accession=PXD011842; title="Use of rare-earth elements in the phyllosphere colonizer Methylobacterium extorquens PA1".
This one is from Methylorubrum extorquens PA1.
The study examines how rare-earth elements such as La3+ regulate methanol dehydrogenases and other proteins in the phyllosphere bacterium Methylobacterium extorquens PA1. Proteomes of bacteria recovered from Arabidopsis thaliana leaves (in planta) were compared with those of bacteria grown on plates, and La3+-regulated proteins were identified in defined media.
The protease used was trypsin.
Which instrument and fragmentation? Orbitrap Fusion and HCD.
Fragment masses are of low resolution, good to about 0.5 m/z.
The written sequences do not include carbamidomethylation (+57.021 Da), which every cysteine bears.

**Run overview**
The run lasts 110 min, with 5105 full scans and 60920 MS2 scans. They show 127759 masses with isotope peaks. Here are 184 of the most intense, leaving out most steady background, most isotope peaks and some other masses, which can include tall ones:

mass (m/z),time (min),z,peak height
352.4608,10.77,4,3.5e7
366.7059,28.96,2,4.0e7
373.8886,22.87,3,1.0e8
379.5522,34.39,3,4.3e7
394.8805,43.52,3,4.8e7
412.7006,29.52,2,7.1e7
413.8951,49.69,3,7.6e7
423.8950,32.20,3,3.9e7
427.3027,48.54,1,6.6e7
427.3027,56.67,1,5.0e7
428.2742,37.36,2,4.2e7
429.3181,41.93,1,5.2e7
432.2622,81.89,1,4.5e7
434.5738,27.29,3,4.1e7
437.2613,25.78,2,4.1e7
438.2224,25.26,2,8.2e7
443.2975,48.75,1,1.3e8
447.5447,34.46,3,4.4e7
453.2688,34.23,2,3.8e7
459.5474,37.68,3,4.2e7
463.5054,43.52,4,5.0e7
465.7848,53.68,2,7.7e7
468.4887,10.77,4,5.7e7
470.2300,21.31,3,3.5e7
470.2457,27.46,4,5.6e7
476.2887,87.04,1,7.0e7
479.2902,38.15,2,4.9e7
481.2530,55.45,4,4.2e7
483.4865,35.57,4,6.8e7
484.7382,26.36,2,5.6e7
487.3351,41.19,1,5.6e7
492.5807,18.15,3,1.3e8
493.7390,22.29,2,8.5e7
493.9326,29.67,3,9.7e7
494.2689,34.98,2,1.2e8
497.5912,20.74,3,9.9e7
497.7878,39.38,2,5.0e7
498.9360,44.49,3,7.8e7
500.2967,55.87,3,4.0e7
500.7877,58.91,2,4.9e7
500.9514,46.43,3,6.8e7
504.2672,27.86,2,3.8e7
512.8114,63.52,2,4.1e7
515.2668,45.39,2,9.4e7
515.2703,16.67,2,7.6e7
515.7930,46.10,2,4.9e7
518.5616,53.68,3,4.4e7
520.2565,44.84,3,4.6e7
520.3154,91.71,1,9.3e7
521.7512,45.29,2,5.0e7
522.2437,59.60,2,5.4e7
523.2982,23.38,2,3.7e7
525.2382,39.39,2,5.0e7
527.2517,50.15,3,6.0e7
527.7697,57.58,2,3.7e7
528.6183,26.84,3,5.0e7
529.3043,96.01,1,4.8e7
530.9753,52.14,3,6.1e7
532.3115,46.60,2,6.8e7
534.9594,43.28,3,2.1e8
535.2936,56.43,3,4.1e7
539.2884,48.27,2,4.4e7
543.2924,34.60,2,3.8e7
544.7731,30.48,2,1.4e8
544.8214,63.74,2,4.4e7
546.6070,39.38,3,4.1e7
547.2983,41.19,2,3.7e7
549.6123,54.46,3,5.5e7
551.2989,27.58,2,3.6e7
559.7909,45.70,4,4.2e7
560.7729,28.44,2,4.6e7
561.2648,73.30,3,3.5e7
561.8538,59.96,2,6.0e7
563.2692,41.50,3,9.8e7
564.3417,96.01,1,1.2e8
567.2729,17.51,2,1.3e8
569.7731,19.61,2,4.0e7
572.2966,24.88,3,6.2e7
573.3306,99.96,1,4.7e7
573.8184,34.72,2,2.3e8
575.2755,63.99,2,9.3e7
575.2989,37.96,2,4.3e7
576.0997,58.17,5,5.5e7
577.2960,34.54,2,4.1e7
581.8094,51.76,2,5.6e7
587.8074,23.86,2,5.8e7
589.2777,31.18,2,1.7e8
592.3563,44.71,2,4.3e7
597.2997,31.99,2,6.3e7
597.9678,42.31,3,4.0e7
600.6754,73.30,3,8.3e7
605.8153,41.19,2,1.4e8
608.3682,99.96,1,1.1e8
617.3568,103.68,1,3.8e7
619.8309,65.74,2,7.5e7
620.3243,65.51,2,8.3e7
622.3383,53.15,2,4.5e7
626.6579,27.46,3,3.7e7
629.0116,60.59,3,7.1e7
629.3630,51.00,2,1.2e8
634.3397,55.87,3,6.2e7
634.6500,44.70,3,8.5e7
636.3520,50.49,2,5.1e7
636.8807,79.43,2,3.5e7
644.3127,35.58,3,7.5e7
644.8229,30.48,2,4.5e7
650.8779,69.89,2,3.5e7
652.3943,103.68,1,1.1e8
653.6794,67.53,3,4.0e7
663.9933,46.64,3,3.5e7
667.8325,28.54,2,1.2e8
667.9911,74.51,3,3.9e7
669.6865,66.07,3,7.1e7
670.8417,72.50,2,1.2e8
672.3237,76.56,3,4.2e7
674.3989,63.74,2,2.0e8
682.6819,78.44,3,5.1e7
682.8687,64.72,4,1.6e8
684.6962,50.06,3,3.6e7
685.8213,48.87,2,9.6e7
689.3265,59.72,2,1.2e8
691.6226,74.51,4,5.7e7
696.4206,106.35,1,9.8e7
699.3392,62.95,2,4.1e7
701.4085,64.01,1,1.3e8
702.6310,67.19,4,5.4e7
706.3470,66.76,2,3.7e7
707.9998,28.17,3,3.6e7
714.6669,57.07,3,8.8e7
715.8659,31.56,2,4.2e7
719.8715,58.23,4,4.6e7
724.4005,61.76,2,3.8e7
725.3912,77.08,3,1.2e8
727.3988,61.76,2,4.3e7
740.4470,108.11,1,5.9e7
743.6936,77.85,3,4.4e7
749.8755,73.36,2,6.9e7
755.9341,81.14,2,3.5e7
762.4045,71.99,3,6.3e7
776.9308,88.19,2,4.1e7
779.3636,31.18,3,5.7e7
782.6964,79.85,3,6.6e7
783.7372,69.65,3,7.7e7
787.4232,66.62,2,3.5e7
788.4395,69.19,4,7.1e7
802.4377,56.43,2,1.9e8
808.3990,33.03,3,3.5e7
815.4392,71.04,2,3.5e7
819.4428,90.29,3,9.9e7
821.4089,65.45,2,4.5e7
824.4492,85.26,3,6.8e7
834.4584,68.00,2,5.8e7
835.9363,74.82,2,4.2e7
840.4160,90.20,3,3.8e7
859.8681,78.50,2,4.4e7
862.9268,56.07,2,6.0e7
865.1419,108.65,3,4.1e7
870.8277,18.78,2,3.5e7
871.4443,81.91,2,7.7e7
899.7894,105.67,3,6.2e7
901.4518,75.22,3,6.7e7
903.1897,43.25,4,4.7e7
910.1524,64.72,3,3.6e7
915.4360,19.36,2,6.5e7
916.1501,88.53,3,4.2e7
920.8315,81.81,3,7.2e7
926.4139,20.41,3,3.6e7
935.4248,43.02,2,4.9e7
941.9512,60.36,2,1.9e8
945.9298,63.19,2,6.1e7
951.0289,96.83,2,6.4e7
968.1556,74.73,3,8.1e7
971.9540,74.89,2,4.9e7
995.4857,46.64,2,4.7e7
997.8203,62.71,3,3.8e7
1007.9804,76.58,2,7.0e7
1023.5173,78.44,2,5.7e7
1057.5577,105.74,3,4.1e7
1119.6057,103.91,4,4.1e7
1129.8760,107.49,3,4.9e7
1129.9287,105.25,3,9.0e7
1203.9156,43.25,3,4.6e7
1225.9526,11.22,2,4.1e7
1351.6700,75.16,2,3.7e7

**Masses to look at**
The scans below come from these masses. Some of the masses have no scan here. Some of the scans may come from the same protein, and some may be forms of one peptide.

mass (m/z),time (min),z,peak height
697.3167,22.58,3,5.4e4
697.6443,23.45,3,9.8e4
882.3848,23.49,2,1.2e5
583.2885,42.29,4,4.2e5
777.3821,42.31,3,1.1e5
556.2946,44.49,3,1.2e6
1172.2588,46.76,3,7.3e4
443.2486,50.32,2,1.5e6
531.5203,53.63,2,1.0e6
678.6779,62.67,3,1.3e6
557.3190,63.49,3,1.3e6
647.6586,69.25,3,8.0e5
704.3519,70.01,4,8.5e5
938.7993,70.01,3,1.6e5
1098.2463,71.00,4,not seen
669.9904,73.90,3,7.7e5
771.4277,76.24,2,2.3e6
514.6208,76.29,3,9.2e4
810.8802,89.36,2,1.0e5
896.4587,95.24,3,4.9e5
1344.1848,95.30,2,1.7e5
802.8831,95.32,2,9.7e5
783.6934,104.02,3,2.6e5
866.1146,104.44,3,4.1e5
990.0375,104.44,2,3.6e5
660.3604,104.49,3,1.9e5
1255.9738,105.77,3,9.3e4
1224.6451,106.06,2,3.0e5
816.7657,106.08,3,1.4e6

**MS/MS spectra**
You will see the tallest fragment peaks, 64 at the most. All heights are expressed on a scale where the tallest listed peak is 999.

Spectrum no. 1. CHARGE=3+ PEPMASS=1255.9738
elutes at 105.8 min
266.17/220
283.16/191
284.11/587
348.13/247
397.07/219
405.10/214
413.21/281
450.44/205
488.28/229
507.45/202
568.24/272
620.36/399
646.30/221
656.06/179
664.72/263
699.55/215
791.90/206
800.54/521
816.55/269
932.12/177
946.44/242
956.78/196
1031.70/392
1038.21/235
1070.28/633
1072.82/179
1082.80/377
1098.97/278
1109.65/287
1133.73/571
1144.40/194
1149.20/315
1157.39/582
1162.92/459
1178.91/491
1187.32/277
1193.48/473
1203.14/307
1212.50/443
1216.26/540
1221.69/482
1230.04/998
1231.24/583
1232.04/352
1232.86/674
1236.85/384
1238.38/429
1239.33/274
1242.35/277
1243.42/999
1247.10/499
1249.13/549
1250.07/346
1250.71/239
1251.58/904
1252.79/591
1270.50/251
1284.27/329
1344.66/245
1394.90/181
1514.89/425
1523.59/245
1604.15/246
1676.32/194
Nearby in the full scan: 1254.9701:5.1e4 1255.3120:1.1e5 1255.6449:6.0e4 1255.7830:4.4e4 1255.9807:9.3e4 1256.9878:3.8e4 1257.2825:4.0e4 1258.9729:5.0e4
Peak identities: -
Sequence: unknown

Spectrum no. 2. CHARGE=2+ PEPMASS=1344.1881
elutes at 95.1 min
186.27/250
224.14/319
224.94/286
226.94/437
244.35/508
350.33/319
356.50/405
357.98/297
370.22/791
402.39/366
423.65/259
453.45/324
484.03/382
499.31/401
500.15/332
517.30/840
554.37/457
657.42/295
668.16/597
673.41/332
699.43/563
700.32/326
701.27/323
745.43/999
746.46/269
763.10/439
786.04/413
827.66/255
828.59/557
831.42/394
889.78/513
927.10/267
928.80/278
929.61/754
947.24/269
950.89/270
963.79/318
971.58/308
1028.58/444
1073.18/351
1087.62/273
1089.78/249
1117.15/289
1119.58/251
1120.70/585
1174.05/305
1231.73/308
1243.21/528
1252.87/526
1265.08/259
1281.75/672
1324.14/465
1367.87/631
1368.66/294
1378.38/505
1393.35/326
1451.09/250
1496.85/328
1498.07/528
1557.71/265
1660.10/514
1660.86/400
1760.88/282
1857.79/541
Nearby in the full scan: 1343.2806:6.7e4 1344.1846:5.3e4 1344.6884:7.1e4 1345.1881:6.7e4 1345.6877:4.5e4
Peak identities: 244.35 -> y2, 554.37 -> b6, 699.43 -> y6, 700.32 -> y6+i, 828.59 -> y7, 929.61 -> b9, 1028.58 -> b10, 1367.87 -> y12, 1496.85 -> y13, 1660.10 -> y14, 1857.79 -> y16
Sequence: ALPSGQFEVVYESPELIEPNPFPK
Reliability: fairly confident
Other contenders: nothing close
Protein: Urea ABC transporter substrate-binding protein (urtA, A0AAX3WAG2, Methylorubrum extorquens)

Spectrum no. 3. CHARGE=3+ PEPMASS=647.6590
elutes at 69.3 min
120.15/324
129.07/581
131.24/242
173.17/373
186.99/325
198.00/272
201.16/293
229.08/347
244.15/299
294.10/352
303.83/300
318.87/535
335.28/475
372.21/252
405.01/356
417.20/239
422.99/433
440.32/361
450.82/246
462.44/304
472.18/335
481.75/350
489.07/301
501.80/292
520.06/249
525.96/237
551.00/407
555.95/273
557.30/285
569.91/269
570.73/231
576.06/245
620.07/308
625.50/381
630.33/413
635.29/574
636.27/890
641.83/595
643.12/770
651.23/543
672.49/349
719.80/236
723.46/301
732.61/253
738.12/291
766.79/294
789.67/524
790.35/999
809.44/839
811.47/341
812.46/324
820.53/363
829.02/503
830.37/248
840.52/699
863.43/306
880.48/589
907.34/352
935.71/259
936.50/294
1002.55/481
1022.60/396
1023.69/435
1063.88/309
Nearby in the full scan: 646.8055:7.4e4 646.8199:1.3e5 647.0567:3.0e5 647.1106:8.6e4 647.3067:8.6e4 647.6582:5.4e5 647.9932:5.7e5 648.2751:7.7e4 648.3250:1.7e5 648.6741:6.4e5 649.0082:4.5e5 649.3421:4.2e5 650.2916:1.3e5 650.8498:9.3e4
Peak identities: 120.15 -> imm. F, 129.07 -> b2, 198.00 -> b3-18, 294.10 -> y2, 576.06 -> y16(3+), 625.50 -> y12(2+), 641.83 -> prec-18(3+), 651.23 -> y5, 732.61 -> y14(2+), 790.35 -> y15(2+), 809.44 -> y7, 820.53 -> b8, 863.43 -> y16(2+), 880.48 -> y8, 907.34 -> y17(2+), 935.71 -> y18(2+), 1022.60 -> y10
Sequence: AGSFDVDKVAAASADIEFK
Reliability: confident
Other contenders: nothing close
Protein: Urea ABC transporter substrate-binding protein (urtA, A0AAX3WAG2, Methylorubrum extorquens)

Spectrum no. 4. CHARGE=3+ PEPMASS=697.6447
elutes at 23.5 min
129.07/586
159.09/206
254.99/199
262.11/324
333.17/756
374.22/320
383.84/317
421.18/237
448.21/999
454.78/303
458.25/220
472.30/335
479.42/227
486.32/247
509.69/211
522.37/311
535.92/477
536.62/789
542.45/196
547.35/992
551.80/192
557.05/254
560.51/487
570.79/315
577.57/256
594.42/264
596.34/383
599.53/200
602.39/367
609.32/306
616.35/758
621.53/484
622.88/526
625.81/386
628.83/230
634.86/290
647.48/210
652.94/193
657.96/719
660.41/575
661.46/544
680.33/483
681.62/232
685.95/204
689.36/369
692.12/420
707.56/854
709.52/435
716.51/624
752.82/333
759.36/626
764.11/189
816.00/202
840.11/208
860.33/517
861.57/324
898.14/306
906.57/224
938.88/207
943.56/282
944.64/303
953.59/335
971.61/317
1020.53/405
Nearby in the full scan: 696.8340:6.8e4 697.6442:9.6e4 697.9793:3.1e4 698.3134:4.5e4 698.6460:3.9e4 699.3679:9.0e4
Peak identities: 333.17 -> y3, 448.21 -> y4, 472.30 -> b8(2+), 536.62 -> b10(2+), 547.35 -> y5, 616.35 -> b11(2+), 660.41 -> y6, 716.51 -> b13(2+), 759.36 -> y7, 816.00 -> y15(2+), 860.33 -> y8, 953.59 -> y17(2+), 1020.53 -> y9
Sequence: KGCDHGQCGACTVLVN[Deamidated]GTR
Reliability: confident
Other contenders: nothing close
Protein: (2Fe-2S)-binding protein (BK022_15770, A0A1S1NYV0, Methylorubrum extorquens)

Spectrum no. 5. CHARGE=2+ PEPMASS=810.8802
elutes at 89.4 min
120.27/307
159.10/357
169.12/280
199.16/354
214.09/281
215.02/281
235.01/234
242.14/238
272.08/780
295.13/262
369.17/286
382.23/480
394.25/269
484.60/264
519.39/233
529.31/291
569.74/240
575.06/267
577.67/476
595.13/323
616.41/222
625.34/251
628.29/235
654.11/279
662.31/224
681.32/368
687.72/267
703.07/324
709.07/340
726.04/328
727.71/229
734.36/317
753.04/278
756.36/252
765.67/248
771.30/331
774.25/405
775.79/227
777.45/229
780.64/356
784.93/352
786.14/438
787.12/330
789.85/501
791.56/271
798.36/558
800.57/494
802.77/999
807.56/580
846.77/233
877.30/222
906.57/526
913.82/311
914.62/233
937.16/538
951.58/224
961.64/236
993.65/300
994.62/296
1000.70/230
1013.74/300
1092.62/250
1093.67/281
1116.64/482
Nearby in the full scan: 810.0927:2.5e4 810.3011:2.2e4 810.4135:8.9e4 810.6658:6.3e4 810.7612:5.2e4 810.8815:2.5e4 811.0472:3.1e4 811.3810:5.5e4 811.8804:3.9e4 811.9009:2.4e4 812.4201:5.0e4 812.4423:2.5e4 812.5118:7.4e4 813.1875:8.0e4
Peak identities: 120.27 -> imm. F, 159.10 -> imm. W, 235.01 -> b2, 272.08 -> y2, 382.23 -> b3, 529.31 -> b4, 628.29 -> b5, 734.36 -> y5, 993.65 -> y8, 1092.62 -> y9
Sequence: SFFM[Oxidation]VGSDYIWPR
Reliability: confident
Other contenders: nothing close
Protein: Urea ABC transporter substrate-binding protein (urtA, A0AAX3WAG2, Methylorubrum extorquens)

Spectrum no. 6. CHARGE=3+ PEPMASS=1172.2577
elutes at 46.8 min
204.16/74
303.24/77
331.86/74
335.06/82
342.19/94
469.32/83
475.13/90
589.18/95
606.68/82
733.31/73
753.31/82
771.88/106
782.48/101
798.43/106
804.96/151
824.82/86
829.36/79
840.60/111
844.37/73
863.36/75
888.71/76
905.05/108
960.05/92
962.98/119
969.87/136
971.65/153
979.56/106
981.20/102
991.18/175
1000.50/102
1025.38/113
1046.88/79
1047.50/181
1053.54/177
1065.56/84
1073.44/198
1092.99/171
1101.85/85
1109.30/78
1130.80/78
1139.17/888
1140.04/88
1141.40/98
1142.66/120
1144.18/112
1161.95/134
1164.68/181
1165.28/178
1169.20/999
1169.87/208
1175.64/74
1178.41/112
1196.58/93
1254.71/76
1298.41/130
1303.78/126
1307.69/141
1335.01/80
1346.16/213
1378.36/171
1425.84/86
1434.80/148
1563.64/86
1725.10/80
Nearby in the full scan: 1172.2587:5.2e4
Peak identities: -
Sequence: unassigned

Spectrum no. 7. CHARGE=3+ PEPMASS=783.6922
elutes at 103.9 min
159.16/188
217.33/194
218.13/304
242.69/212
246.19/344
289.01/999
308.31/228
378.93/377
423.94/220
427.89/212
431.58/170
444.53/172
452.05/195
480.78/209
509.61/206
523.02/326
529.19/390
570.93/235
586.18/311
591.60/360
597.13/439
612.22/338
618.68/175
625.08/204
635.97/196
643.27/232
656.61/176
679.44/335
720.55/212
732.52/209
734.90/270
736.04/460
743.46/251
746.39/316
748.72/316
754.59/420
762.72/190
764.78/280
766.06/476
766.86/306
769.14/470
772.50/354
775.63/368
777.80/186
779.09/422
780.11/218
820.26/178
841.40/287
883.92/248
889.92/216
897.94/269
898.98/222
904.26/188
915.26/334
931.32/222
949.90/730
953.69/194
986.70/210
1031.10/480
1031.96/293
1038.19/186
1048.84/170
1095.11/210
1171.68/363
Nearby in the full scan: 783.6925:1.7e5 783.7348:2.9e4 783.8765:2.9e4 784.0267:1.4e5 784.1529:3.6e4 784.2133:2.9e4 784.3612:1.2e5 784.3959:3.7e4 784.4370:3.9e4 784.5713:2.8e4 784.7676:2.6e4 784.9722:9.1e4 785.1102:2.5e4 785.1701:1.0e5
Peak identities: 218.13 -> b2, 246.19 -> y2, 289.01 -> b3, 452.05 -> b4, 586.18 -> y10(2+), 643.27 -> y11(2+), 736.04 -> y13(2+), 777.80 -> prec-18(3+), 949.90 -> y17(2+), 1031.10 -> y18(2+), 1095.11 -> y20(2+), 1171.68 -> y10
Sequence: CGAYTNIVDAIEEVMHQGDAR
Reliability: confident
Other contenders: nothing close
Protein: (2Fe-2S)-binding protein (BK022_15770, A0A1S1NYV0, Methylorubrum extorquens)

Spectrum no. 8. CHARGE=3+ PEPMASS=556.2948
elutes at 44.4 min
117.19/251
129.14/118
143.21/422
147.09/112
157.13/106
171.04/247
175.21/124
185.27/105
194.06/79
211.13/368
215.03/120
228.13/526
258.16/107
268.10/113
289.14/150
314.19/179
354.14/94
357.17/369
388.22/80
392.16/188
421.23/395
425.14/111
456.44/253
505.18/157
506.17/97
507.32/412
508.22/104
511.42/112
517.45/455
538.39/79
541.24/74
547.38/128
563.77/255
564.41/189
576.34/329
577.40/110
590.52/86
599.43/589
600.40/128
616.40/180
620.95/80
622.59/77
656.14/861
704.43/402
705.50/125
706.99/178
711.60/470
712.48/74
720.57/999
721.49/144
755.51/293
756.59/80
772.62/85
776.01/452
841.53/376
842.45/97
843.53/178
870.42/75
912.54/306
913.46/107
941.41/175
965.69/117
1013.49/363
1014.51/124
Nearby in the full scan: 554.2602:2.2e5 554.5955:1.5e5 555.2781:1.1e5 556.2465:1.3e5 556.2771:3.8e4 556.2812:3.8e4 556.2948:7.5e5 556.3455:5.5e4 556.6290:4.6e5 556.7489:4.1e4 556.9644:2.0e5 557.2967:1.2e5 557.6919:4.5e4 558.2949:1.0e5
Peak identities: 157.13 -> y1-18, 175.21 -> y1, 211.13 -> b2-17, 228.13 -> b2, 357.17 -> b3, 392.16 -> y3, 421.23 -> y7(2+), 505.18 -> y4, 507.32 -> y9(2+), 541.24 -> b5, 563.77 -> y10(2+), 576.34 -> y5, 577.40 -> y5+i, 590.52 -> y11-18(2+), 599.43 -> y11(2+), 656.14 -> y12(2+), 704.43 -> y6, 705.50 -> y6+i, 720.57 -> y13(2+), 755.51 -> b7, 756.59 -> b7+i, 841.53 -> y7, 842.45 -> y7+i, 912.54 -> y8, 913.46 -> y8+i, 1013.49 -> y9, 1014.51 -> y9+i
Sequence: VQELALTAHQALGCR
Reliability: confident
Other contenders: nothing close
Protein: D-alanine--D-alanine ligase (ddl, A9VWV8, Methylorubrum extorquens)

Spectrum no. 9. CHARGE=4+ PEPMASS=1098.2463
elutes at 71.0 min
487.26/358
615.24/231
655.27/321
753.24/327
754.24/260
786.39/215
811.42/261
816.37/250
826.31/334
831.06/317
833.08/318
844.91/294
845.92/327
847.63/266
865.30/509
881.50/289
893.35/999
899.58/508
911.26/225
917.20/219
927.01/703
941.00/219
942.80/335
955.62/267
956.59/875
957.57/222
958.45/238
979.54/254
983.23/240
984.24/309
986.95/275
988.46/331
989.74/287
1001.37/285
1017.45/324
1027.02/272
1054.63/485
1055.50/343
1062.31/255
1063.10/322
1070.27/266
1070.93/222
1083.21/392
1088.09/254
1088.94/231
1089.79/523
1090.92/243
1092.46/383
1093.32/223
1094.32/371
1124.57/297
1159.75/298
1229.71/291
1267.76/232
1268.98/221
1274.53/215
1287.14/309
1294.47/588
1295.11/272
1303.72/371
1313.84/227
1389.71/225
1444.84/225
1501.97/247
Peak identities: 615.24 -> y12(2+), 655.27 -> y6, 786.39 -> y7, 881.50 -> y8-18, 899.58 -> y8, 956.59 -> y9, 957.57 -> y9+i, 1124.57 -> y11-18 or y21-18(2+), 1229.71 -> y12, 1389.71 -> y13
Sequence: NSLHPIQEAFVEHDAFQCGYCTPGQLCSSVGLMNEGHAK at M+1
Reliability: fairly confident
Other contenders: nothing close
Protein: (2Fe-2S)-binding protein (BK022_15770, A0A1S1NYV0, Methylorubrum extorquens)

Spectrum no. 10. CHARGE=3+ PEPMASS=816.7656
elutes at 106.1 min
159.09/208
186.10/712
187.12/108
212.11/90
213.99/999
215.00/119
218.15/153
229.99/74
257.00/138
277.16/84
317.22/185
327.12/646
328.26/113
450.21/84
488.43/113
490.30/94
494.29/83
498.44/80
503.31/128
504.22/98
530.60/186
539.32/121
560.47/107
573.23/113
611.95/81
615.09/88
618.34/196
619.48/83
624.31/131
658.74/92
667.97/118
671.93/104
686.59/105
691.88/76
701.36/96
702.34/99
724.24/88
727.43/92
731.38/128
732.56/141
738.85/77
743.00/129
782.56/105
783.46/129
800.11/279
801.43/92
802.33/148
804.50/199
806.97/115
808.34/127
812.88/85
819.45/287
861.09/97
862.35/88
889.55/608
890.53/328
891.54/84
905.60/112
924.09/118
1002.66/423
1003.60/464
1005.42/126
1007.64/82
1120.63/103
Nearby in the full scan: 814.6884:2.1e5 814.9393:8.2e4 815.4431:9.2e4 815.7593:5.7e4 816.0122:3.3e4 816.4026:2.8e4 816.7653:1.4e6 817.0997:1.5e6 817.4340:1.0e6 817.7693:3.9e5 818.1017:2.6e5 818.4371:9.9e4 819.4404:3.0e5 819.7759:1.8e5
Peak identities: 159.09 -> imm. W, 186.10 -> a2, 213.99 -> b2, 218.15 -> y2, 317.22 -> y3, 327.12 -> b3, 490.30 -> b4, 503.31 -> y4, 618.34 -> y5, 619.48 -> y5+i, 686.59 -> y12(2+), 731.38 -> y6, 801.43 -> y7-17, 806.97 -> b15-18(2+), 889.55 -> y8, 890.53 -> y8+i, 1002.66 -> y9
Sequence: NVIYTGQEATQQILASLDWVAK
Reliability: confident
Other contenders: nothing close
Protein: Urea ABC transporter substrate-binding protein (urtA, A0AAX3WAG2, Methylorubrum extorquens)

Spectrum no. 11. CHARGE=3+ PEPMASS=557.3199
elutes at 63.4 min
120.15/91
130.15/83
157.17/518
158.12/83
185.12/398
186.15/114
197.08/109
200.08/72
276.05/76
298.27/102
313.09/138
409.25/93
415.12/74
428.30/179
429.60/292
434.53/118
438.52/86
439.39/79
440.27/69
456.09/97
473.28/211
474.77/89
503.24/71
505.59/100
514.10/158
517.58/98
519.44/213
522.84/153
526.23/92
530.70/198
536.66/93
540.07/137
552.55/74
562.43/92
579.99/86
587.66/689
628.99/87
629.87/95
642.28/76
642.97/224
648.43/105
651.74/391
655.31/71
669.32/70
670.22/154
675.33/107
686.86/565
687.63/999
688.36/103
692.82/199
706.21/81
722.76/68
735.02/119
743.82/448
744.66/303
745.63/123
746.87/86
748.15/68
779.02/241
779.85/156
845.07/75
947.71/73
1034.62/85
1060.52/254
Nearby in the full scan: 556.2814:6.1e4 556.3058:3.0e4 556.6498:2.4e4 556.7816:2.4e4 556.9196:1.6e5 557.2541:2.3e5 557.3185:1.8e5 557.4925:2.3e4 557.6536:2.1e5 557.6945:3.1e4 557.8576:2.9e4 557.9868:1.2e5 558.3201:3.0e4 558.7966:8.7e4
Peak identities: 130.15 -> y1-17, 157.17 -> a2, 185.12 -> b2, 298.27 -> b3, 409.25 -> y8(2+), 473.28 -> y4, 530.70 -> y10(2+), 587.66 -> y11(2+), 642.28 -> y12-18(2+), 651.74 -> y12(2+), 669.32 -> y7-17, 675.33 -> b14-18(2+), 686.86 -> y13(2+), 743.82 -> y14(2+), 779.02 -> y15(2+), 1060.52 -> y10
Sequence: LAIAQINEMGGVLGRK
Reliability: confident
Other contenders: nothing close
Protein: Urea ABC transporter substrate-binding protein (urtA, A0AAX3WAG2, Methylorubrum extorquens)

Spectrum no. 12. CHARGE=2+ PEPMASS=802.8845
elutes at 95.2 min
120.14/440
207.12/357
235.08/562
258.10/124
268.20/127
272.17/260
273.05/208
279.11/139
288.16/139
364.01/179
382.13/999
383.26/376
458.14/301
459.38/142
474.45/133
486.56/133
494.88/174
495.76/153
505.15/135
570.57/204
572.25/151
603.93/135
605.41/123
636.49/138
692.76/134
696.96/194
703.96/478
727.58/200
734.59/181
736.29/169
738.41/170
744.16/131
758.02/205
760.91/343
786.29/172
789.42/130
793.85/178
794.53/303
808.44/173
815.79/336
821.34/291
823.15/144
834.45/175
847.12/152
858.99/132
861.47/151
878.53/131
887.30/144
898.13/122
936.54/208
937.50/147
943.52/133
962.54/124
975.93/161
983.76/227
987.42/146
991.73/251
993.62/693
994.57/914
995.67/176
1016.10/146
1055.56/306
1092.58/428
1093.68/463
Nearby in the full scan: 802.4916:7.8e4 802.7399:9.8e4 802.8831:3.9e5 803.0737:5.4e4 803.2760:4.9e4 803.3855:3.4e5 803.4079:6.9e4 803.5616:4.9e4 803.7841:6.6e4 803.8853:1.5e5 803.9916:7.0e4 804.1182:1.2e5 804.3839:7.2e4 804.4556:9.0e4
Against scan 5, this peptide measures about 15.99 Da lighter. Recurring here: that scan's b2, b3, y2, y8 and y9.
Peak identities: 120.14 -> imm. F, 207.12 -> a2, 235.08 -> b2, 272.17 -> y2, 382.13 -> b3, 458.14 -> y3, 738.41 -> b7-18, 793.85 -> prec-18(2+), 936.54 -> y7, 937.50 -> y7+i, 993.62 -> y8, 1092.58 -> y9
Sequence: SFFMVGSDYIWPR
Reliability: confident
Other contenders: nothing close
Protein: Urea ABC transporter substrate-binding protein (urtA, A0AAX3WAG2, Methylorubrum extorquens)

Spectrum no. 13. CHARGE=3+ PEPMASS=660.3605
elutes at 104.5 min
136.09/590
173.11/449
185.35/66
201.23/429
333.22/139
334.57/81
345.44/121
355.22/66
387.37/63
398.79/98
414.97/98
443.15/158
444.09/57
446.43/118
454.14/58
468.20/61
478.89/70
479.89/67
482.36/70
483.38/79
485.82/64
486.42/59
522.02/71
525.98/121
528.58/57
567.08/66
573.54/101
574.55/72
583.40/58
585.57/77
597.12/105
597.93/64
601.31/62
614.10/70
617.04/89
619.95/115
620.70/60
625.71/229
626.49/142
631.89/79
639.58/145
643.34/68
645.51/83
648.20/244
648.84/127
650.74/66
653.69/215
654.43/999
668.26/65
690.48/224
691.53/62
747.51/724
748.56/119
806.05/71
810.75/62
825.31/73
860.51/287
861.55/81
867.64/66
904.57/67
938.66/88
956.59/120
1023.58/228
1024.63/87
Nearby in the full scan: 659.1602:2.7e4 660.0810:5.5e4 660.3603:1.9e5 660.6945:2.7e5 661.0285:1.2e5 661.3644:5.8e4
Peak identities: 136.09 -> imm. Y, 173.11 -> a2, 201.23 -> b2, 333.22 -> y2, 443.15 -> b9(2+), 446.43 -> y3, 478.89 -> b10(2+), 486.42 -> b5, 583.40 -> y10(2+), 617.04 -> b12(2+), 645.51 -> b13(2+), 654.43 -> prec-18(3+), 690.48 -> y5, 691.53 -> y5+i, 747.51 -> y6, 748.56 -> y6+i, 860.51 -> y7, 861.55 -> y7+i, 956.59 -> b10, 1023.58 -> y8, 1024.63 -> y8+i
Sequence: TVIGDVTQAAYLGPFLWK
Reliability: confident
Other contenders: nothing close
Protein: Urea ABC transporter substrate-binding protein (urtA, A0AAX3WAG2, Methylorubrum extorquens)

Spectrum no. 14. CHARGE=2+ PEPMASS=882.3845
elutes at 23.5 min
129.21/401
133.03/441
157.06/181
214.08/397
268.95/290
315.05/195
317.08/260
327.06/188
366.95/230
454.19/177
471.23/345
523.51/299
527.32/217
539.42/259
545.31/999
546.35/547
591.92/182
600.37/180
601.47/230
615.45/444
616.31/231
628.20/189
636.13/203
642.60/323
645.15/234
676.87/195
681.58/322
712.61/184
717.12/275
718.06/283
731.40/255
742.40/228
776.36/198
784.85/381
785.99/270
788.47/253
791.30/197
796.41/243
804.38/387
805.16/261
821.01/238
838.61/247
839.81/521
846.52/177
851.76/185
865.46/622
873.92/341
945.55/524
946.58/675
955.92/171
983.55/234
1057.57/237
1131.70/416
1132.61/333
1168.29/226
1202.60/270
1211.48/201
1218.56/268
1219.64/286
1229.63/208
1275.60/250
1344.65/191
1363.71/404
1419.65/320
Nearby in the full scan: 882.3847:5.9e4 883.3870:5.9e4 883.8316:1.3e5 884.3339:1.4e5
Peak identities: 129.21 -> a2, 157.06 -> b2, 214.08 -> b3, 327.06 -> b4-18, 471.23 -> b6-18, 527.32 -> y5-18, 545.31 -> y5, 615.45 -> b8-18, 804.38 -> y18(2+), 945.55 -> y10, 1057.57 -> y11-17, 1131.70 -> y12, 1132.61 -> y12+i, 1202.60 -> b15-17, 1218.56 -> y13, 1219.64 -> b15, 1275.60 -> y14, 1344.65 -> y15-18, 1419.65 -> y16
Sequence: GVGMGSGSGEGTGNAPSGER
Reliability: confident
Other contenders: nothing close
Protein: Uncharacterized protein (KEC54_08430, A0AAX3WNC4, Methylorubrum extorquens)

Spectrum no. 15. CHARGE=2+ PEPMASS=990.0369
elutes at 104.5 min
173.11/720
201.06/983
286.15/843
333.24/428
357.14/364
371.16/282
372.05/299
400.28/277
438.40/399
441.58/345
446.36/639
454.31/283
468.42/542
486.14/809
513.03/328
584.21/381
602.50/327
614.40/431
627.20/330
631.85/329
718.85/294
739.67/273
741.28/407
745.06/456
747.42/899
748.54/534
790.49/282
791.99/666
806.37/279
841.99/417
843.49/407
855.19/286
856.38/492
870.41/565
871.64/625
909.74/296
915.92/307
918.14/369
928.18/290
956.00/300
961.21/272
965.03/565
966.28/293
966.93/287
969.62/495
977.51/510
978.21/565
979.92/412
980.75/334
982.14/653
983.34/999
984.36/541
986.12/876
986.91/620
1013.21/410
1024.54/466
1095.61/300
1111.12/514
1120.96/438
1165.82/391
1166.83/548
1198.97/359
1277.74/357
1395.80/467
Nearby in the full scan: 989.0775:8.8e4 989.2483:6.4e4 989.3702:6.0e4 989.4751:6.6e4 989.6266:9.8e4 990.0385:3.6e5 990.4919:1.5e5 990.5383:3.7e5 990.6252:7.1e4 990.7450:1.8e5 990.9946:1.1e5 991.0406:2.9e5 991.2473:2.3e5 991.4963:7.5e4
The same neutral mass as scan 13, at another charge and at about the same time. Shared peaks include that scan's b2, b5, y2, y3 and y6.
Peak identities: 173.11 -> a2, 201.06 -> b2, 286.15 -> a3, 333.24 -> y2, 371.16 -> b4, 446.36 -> y3, 486.14 -> b5, 747.42 -> y6, 748.54 -> y6+i, 1165.82 -> y10
Sequence: TVIGDVTQAAYLGPFLWK
Reliability: fairly confident
Other contenders: nothing close
Protein: Urea ABC transporter substrate-binding protein (urtA, A0AAX3WAG2, Methylorubrum extorquens)

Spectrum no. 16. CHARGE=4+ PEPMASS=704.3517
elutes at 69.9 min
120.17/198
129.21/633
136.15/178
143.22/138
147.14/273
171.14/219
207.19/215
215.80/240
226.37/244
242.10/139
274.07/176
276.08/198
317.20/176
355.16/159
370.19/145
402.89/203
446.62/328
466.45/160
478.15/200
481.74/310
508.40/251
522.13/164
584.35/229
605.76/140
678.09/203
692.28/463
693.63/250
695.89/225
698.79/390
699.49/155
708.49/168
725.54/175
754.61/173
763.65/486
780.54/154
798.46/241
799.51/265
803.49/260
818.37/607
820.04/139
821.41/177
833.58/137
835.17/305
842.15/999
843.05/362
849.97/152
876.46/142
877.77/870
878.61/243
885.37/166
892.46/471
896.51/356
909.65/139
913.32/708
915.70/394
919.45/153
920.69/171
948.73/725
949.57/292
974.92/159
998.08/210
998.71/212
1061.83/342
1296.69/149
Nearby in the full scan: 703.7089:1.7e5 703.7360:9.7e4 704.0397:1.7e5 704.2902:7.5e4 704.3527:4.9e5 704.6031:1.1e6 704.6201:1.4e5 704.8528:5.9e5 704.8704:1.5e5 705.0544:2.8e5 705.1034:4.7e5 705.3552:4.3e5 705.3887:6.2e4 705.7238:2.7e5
Peak identities: 120.17 -> imm. F, 129.21 -> b2 or y1-18, 136.15 -> imm. Y, 147.14 -> y1, 466.45 -> y4, 478.15 -> b5, 584.35 -> y10(2+), 692.28 -> y6 or b7, 708.49 -> y20(3+) or b21(3+), 798.46 -> y14(2+), 818.37 -> y23(3+), 842.15 -> y15(2+), 877.77 -> y16(2+), 892.46 -> y8, 896.51 -> y25(3+), 913.32 -> y17(2+), 919.45 -> b9, 948.73 -> y18(2+), 998.08 -> y19(2+), 1296.69 -> y11
Sequence: AGSFDVDKVAAASADIEFKEAPEGYVK
Reliability: confident
Other contenders: nothing close
Protein: Urea ABC transporter substrate-binding protein (urtA, A0AAX3WAG2, Methylorubrum extorquens)

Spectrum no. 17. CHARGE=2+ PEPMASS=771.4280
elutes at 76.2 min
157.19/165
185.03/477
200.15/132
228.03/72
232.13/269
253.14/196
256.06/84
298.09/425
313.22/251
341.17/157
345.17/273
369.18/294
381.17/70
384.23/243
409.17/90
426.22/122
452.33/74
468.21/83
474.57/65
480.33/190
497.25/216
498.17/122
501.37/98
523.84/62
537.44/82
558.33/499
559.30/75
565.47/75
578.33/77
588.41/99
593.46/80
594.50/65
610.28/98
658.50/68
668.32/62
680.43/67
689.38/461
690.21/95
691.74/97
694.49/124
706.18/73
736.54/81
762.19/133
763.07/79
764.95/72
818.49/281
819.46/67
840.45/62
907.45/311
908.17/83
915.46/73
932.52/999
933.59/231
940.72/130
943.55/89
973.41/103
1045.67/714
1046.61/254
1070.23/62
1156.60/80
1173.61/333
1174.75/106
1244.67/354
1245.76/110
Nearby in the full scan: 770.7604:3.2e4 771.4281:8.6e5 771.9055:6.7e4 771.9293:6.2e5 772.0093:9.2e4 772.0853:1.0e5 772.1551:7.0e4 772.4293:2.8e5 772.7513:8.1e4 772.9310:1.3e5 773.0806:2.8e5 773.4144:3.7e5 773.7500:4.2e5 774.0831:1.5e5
Relative to scan 11, this peptide measures about 128.10 Da lighter. Shared peaks include scan 11's b2 and b3. Moved by the same mass: scan 11's y4 to 345.17 (y3 here), y10 to 932.52 (y9 here).
Peak identities: 157.19 -> a2 or y1-18, 185.03 -> b2, 232.13 -> y2, 298.09 -> b3, 341.17 -> a4, 345.17 -> y3, 369.18 -> b4, 426.22 -> y4-18, 480.33 -> b5-17, 497.25 -> b5, 501.37 -> y5, 558.33 -> y6, 559.30 -> y6+i, 578.33 -> y11-18(2+), 593.46 -> b6-17, 610.28 -> b6, 689.38 -> y7, 690.21 -> y7+i, 818.49 -> y8, 819.46 -> y8+i, 915.46 -> y9-17, 932.52 -> y9, 933.59 -> y9+i, 1045.67 -> y10, 1046.61 -> y10+i, 1156.60 -> y11-17, 1173.61 -> y11, 1174.75 -> y11+i, 1244.67 -> y12, 1245.76 -> y12+i
Sequence: LAIAQINEMGGVLGR
Reliability: confident
Other contenders: nothing close
Protein: Urea ABC transporter substrate-binding protein (urtA, A0AAX3WAG2, Methylorubrum extorquens)

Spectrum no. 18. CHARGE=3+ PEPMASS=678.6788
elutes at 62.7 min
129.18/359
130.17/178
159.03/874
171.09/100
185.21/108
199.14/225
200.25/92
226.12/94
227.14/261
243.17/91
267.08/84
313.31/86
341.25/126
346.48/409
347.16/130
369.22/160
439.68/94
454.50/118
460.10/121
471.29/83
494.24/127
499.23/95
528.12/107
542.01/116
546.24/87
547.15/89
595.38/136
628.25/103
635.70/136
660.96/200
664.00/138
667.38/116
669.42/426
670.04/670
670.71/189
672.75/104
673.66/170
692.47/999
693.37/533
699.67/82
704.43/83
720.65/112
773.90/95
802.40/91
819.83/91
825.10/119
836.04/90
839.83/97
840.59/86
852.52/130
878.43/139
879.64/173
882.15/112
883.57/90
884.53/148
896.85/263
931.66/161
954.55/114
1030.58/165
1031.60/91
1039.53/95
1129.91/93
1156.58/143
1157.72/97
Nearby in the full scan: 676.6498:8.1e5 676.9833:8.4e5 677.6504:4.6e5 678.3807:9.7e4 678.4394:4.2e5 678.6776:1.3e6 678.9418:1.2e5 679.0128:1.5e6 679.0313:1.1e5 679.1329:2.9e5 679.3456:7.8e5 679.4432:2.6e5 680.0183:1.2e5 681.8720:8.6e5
Peak identities: 129.18 -> y1-18, 159.03 -> imm. W, 171.09 -> b3(2+), 313.31 -> a3, 341.25 -> b3, 347.16 -> y3, 454.50 -> b4, 494.24 -> y4, 595.38 -> y5, 672.75 -> prec-18(3+), 692.47 -> y6, 693.37 -> y6+i, 720.65 -> b13(2+), 878.43 -> y7, 883.57 -> b8, 896.85 -> y16(2+), 954.55 -> b9, 1156.58 -> b11, 1157.72 -> b11+i
Sequence: IKVIQEDGASDWPTFAEK
Reliability: confident
Other contenders: nothing close
Protein: Urea ABC transporter substrate-binding protein (urtA, A0AAX3WAG2, Methylorubrum extorquens)

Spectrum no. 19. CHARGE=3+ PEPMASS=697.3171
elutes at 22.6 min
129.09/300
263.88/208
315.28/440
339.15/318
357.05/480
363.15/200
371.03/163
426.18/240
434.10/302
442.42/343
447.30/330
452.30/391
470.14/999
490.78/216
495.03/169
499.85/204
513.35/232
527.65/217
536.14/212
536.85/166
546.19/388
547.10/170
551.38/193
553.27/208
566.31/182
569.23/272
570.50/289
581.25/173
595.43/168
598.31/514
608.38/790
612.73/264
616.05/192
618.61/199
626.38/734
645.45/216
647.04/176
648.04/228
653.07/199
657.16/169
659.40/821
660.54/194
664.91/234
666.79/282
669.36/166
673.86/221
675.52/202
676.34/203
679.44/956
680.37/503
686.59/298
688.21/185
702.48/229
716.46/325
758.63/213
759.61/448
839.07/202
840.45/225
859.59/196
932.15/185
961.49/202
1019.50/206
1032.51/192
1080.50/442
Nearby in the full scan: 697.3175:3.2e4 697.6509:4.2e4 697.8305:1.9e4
Peak identities: 447.30 -> y4, 536.14 -> b10(2+), 546.19 -> y5 or y10(2+), 581.25 -> b5-17, 598.31 -> b5, 659.40 -> y6, 660.54 -> y6+i, 666.79 -> b12(2+), 716.46 -> b13(2+), 758.63 -> y7, 859.59 -> y8, 1019.50 -> y9
Sequence: KGCDHGQCGACTVLVNGTR
Reliability: fairly confident
Other contenders: nothing close
Protein: (2Fe-2S)-binding protein (BK022_15770, A0A1S1NYV0, Methylorubrum extorquens)

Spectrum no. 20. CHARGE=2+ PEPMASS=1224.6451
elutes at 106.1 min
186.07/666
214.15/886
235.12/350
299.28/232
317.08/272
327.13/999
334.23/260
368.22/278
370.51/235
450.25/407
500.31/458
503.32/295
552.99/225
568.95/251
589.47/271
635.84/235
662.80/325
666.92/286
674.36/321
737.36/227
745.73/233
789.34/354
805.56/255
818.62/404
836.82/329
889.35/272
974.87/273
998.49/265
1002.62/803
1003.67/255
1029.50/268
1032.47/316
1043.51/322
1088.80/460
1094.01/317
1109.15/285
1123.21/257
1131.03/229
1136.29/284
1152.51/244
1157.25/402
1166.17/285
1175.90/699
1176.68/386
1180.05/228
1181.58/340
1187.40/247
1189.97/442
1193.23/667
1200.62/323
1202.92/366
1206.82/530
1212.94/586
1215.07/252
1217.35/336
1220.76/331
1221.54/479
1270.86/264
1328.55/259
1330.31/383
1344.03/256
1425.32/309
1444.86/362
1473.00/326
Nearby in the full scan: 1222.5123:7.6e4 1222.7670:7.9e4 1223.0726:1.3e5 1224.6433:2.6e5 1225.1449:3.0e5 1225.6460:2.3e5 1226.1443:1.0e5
Same neutral mass as scan 10, at another charge and at about the same time. Shared peaks include that scan's b2, b3, y3, y4, y8 and y9.
Peak identities: 186.07 -> a2, 214.15 -> b2, 299.28 -> a3 or y3-18, 317.08 -> y3, 327.13 -> b3, 503.32 -> y4, 737.36 -> y13(2+), 818.62 -> y7, 889.35 -> y8, 1002.62 -> y9, 1003.67 -> y9+i, 1109.15 -> y20-18(2+), 1473.00 -> y13
Sequence: NVIYTGQEATQQILASLDWVAK
Reliability: fairly confident
Other contenders: nothing close
Protein: Urea ABC transporter substrate-binding protein (urtA, A0AAX3WAG2, Methylorubrum extorquens)

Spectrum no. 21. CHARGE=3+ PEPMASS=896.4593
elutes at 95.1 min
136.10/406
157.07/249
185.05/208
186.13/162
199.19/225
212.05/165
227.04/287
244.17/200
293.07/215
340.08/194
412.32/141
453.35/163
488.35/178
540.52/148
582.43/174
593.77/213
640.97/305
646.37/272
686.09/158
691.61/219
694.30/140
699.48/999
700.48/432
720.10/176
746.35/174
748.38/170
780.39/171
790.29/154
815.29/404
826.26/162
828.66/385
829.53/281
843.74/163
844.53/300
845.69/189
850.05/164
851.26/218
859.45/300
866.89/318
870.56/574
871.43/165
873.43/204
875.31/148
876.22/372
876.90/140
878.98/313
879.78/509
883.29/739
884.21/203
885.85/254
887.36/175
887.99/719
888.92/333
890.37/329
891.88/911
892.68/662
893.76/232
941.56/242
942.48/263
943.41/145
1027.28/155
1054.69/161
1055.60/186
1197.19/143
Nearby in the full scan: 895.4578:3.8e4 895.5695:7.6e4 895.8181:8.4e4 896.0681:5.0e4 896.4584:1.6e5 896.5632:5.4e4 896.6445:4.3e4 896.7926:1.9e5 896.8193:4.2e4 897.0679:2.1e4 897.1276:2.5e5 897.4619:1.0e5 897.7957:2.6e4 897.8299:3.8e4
The same neutral mass as scan 2, at another charge and at about the same time. The peaks in common include scan 2's y2, y6 and y7.
Peak identities: 136.10 -> imm. Y, 157.07 -> a2, 185.05 -> b2, 227.04 -> y2-17, 244.17 -> y2, 488.35 -> y4, 640.97 -> y11(2+), 699.48 -> y6, 700.48 -> y6+i, 828.66 -> y7, 879.78 -> y15(2+), 890.37 -> prec-18(3+), 941.56 -> y8, 1054.69 -> y9
Sequence: ALPSGQFEVVYESPELIEPNPFPK
Reliability: fairly confident
Other contenders: nothing close
Protein: Urea ABC transporter substrate-binding protein (urtA, A0AAX3WAG2, Methylorubrum extorquens)

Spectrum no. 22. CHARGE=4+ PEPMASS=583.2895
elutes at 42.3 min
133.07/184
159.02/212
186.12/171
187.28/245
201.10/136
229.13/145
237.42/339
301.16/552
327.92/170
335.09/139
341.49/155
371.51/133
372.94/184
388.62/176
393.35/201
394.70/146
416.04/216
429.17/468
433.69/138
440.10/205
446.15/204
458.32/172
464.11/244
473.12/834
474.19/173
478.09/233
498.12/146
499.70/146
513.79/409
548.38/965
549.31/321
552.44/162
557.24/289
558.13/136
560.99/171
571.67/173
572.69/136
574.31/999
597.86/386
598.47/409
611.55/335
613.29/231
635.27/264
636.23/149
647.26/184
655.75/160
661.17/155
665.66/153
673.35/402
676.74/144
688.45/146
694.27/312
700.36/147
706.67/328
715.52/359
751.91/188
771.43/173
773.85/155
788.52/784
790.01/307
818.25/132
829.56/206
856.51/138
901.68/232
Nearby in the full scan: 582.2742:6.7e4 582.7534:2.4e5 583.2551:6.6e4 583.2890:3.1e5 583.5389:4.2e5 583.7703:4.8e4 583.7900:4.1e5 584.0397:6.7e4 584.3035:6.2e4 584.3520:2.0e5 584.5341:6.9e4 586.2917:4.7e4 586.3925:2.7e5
Peak identities: 237.42 -> y4(2+), 393.35 -> b8(2+), 429.17 -> b9(2+), 473.12 -> y4, 474.19 -> y4+i, 513.79 -> b11(2+), 548.38 -> b12-18(2+), 557.24 -> b12(2+) or y5-17, 574.31 -> y5, 597.86 -> b13-18(2+), 635.27 -> b14(2+), 673.35 -> y6, 688.45 -> y13(2+), 715.52 -> b15(2+), 788.52 -> y7, 829.56 -> b17(2+), 856.51 -> b9, 901.68 -> y8
Sequence: VAHAHGPDAVASVGCLDVTPNSR
Reliability: confident
Other contenders: nothing close
Protein: N-carbamyl-L-amino acid hydrolase (Amidase, hydantoinase/carbamoylase family) (TK0001_4815, A0A2N9AVX6, Methylorubrum extorquens)

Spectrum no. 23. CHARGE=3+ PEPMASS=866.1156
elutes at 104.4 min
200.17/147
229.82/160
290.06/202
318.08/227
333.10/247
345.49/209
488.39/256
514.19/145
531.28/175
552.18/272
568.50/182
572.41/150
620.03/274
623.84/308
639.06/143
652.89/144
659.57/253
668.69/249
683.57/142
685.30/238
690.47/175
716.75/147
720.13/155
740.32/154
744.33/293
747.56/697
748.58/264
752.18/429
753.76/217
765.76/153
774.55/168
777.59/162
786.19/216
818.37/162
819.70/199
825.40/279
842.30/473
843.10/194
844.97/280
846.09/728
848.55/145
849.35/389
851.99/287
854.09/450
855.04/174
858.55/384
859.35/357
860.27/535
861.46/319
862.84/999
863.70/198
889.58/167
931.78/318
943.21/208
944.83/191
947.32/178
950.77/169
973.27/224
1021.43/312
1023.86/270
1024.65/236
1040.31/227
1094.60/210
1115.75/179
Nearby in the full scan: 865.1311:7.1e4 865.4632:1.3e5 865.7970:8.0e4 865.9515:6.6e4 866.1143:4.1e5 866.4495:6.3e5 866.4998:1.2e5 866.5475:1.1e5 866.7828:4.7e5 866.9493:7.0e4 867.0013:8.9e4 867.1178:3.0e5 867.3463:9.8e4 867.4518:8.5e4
Against scan 13, this peptide measures about 617.27 Da heavier. The peaks in common include that scan's y5, y6 and y8. Moved by the same mass, divided by the ion's charge: scan 13's b2 to 818.37 (b7 here), b9(2+) to 752.18 (b14(2+) here).
Peak identities: 690.47 -> y5, 716.75 -> b13(2+), 747.56 -> y6, 748.58 -> y6+i, 752.18 -> b14(2+), 818.37 -> b7, 931.78 -> b8, 1023.86 -> y8, 1094.60 -> y9
Sequence: MWGDKTVIGDVTQAAYLGPFLWK
Reliability: confident
Other contenders: nothing close
Protein: Urea ABC transporter substrate-binding protein (urtA, A0AAX3WAG2, Methylorubrum extorquens)

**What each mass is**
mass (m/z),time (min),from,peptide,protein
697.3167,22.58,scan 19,KGCDHGQCGACTVLVNGTR,(2Fe-2S)-binding protein (A0A1S1NYV0)
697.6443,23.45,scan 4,KGCDHGQCGACTVLVN[Deamidated]GTR,(2Fe-2S)-binding protein (A0A1S1NYV0)
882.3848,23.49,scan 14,GVGMGSGSGEGTGNAPSGER,Uncharacterized protein (A0AAX3WNC4)
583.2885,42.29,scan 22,VAHAHGPDAVASVGCLDVTPNSR,"N-carbamyl-L-amino acid hydrolase (Amidase, hydantoinase/carbamoylase family) (A0A2N9AVX6)"
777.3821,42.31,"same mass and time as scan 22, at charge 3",VAHAHGPDAVASVGCLDVTPNSR,"N-carbamyl-L-amino acid hydrolase (Amidase, hydantoinase/carbamoylase family) (A0A2N9AVX6)"
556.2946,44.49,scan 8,VQELALTAHQALGCR,ddl
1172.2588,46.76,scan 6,unknown,-
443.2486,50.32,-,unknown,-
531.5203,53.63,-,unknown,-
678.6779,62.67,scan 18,IKVIQEDGASDWPTFAEK,urtA
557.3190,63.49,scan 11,LAIAQINEMGGVLGRK,urtA
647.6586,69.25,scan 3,AGSFDVDKVAAASADIEFK,urtA
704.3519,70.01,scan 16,AGSFDVDKVAAASADIEFKEAPEGYVK,urtA
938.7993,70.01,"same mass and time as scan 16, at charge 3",AGSFDVDKVAAASADIEFKEAPEGYVK,urtA
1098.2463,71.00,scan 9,NSLHPIQEAFVEHDAFQCGYCTPGQLCSSVGLMNEGHAK at M+1,(2Fe-2S)-binding protein (A0A1S1NYV0)
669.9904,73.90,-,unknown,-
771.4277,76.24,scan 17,LAIAQINEMGGVLGR,urtA
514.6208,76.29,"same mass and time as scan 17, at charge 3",LAIAQINEMGGVLGR,urtA
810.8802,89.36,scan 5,SFFM[Oxidation]VGSDYIWPR,urtA
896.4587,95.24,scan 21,ALPSGQFEVVYESPELIEPNPFPK,urtA
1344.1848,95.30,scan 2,ALPSGQFEVVYESPELIEPNPFPK,urtA
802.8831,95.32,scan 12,SFFMVGSDYIWPR,urtA
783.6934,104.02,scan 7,CGAYTNIVDAIEEVMHQGDAR,(2Fe-2S)-binding protein (A0A1S1NYV0)
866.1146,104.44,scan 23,MWGDKTVIGDVTQAAYLGPFLWK,urtA
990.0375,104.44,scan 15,TVIGDVTQAAYLGPFLWK,urtA
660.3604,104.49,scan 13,TVIGDVTQAAYLGPFLWK,urtA
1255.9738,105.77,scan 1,unknown,-
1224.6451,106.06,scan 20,NVIYTGQEATQQILASLDWVAK,urtA
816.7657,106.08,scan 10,NVIYTGQEATQQILASLDWVAK,urtA

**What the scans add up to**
- Scans 2, 3, 5, 10, 11, 12, 13, 15, 16, 17, 18, 20, 21 and 23: 10 peptides of Urea ABC transporter substrate-binding protein (urtA, A0AAX3WAG2, Methylorubrum extorquens). These scans cover residues 79-112, 162-183, 189-201, 321-343, 349-375 and 391-414 of its 417 residues.
- Scans 4, 7, 9 and 19: 3 peptides of (2Fe-2S)-binding protein (BK022_15770, A0A1S1NYV0, Methylorubrum extorquens). These scans cover residues 50-68, 100-138 and 154-174 of its 174 residues.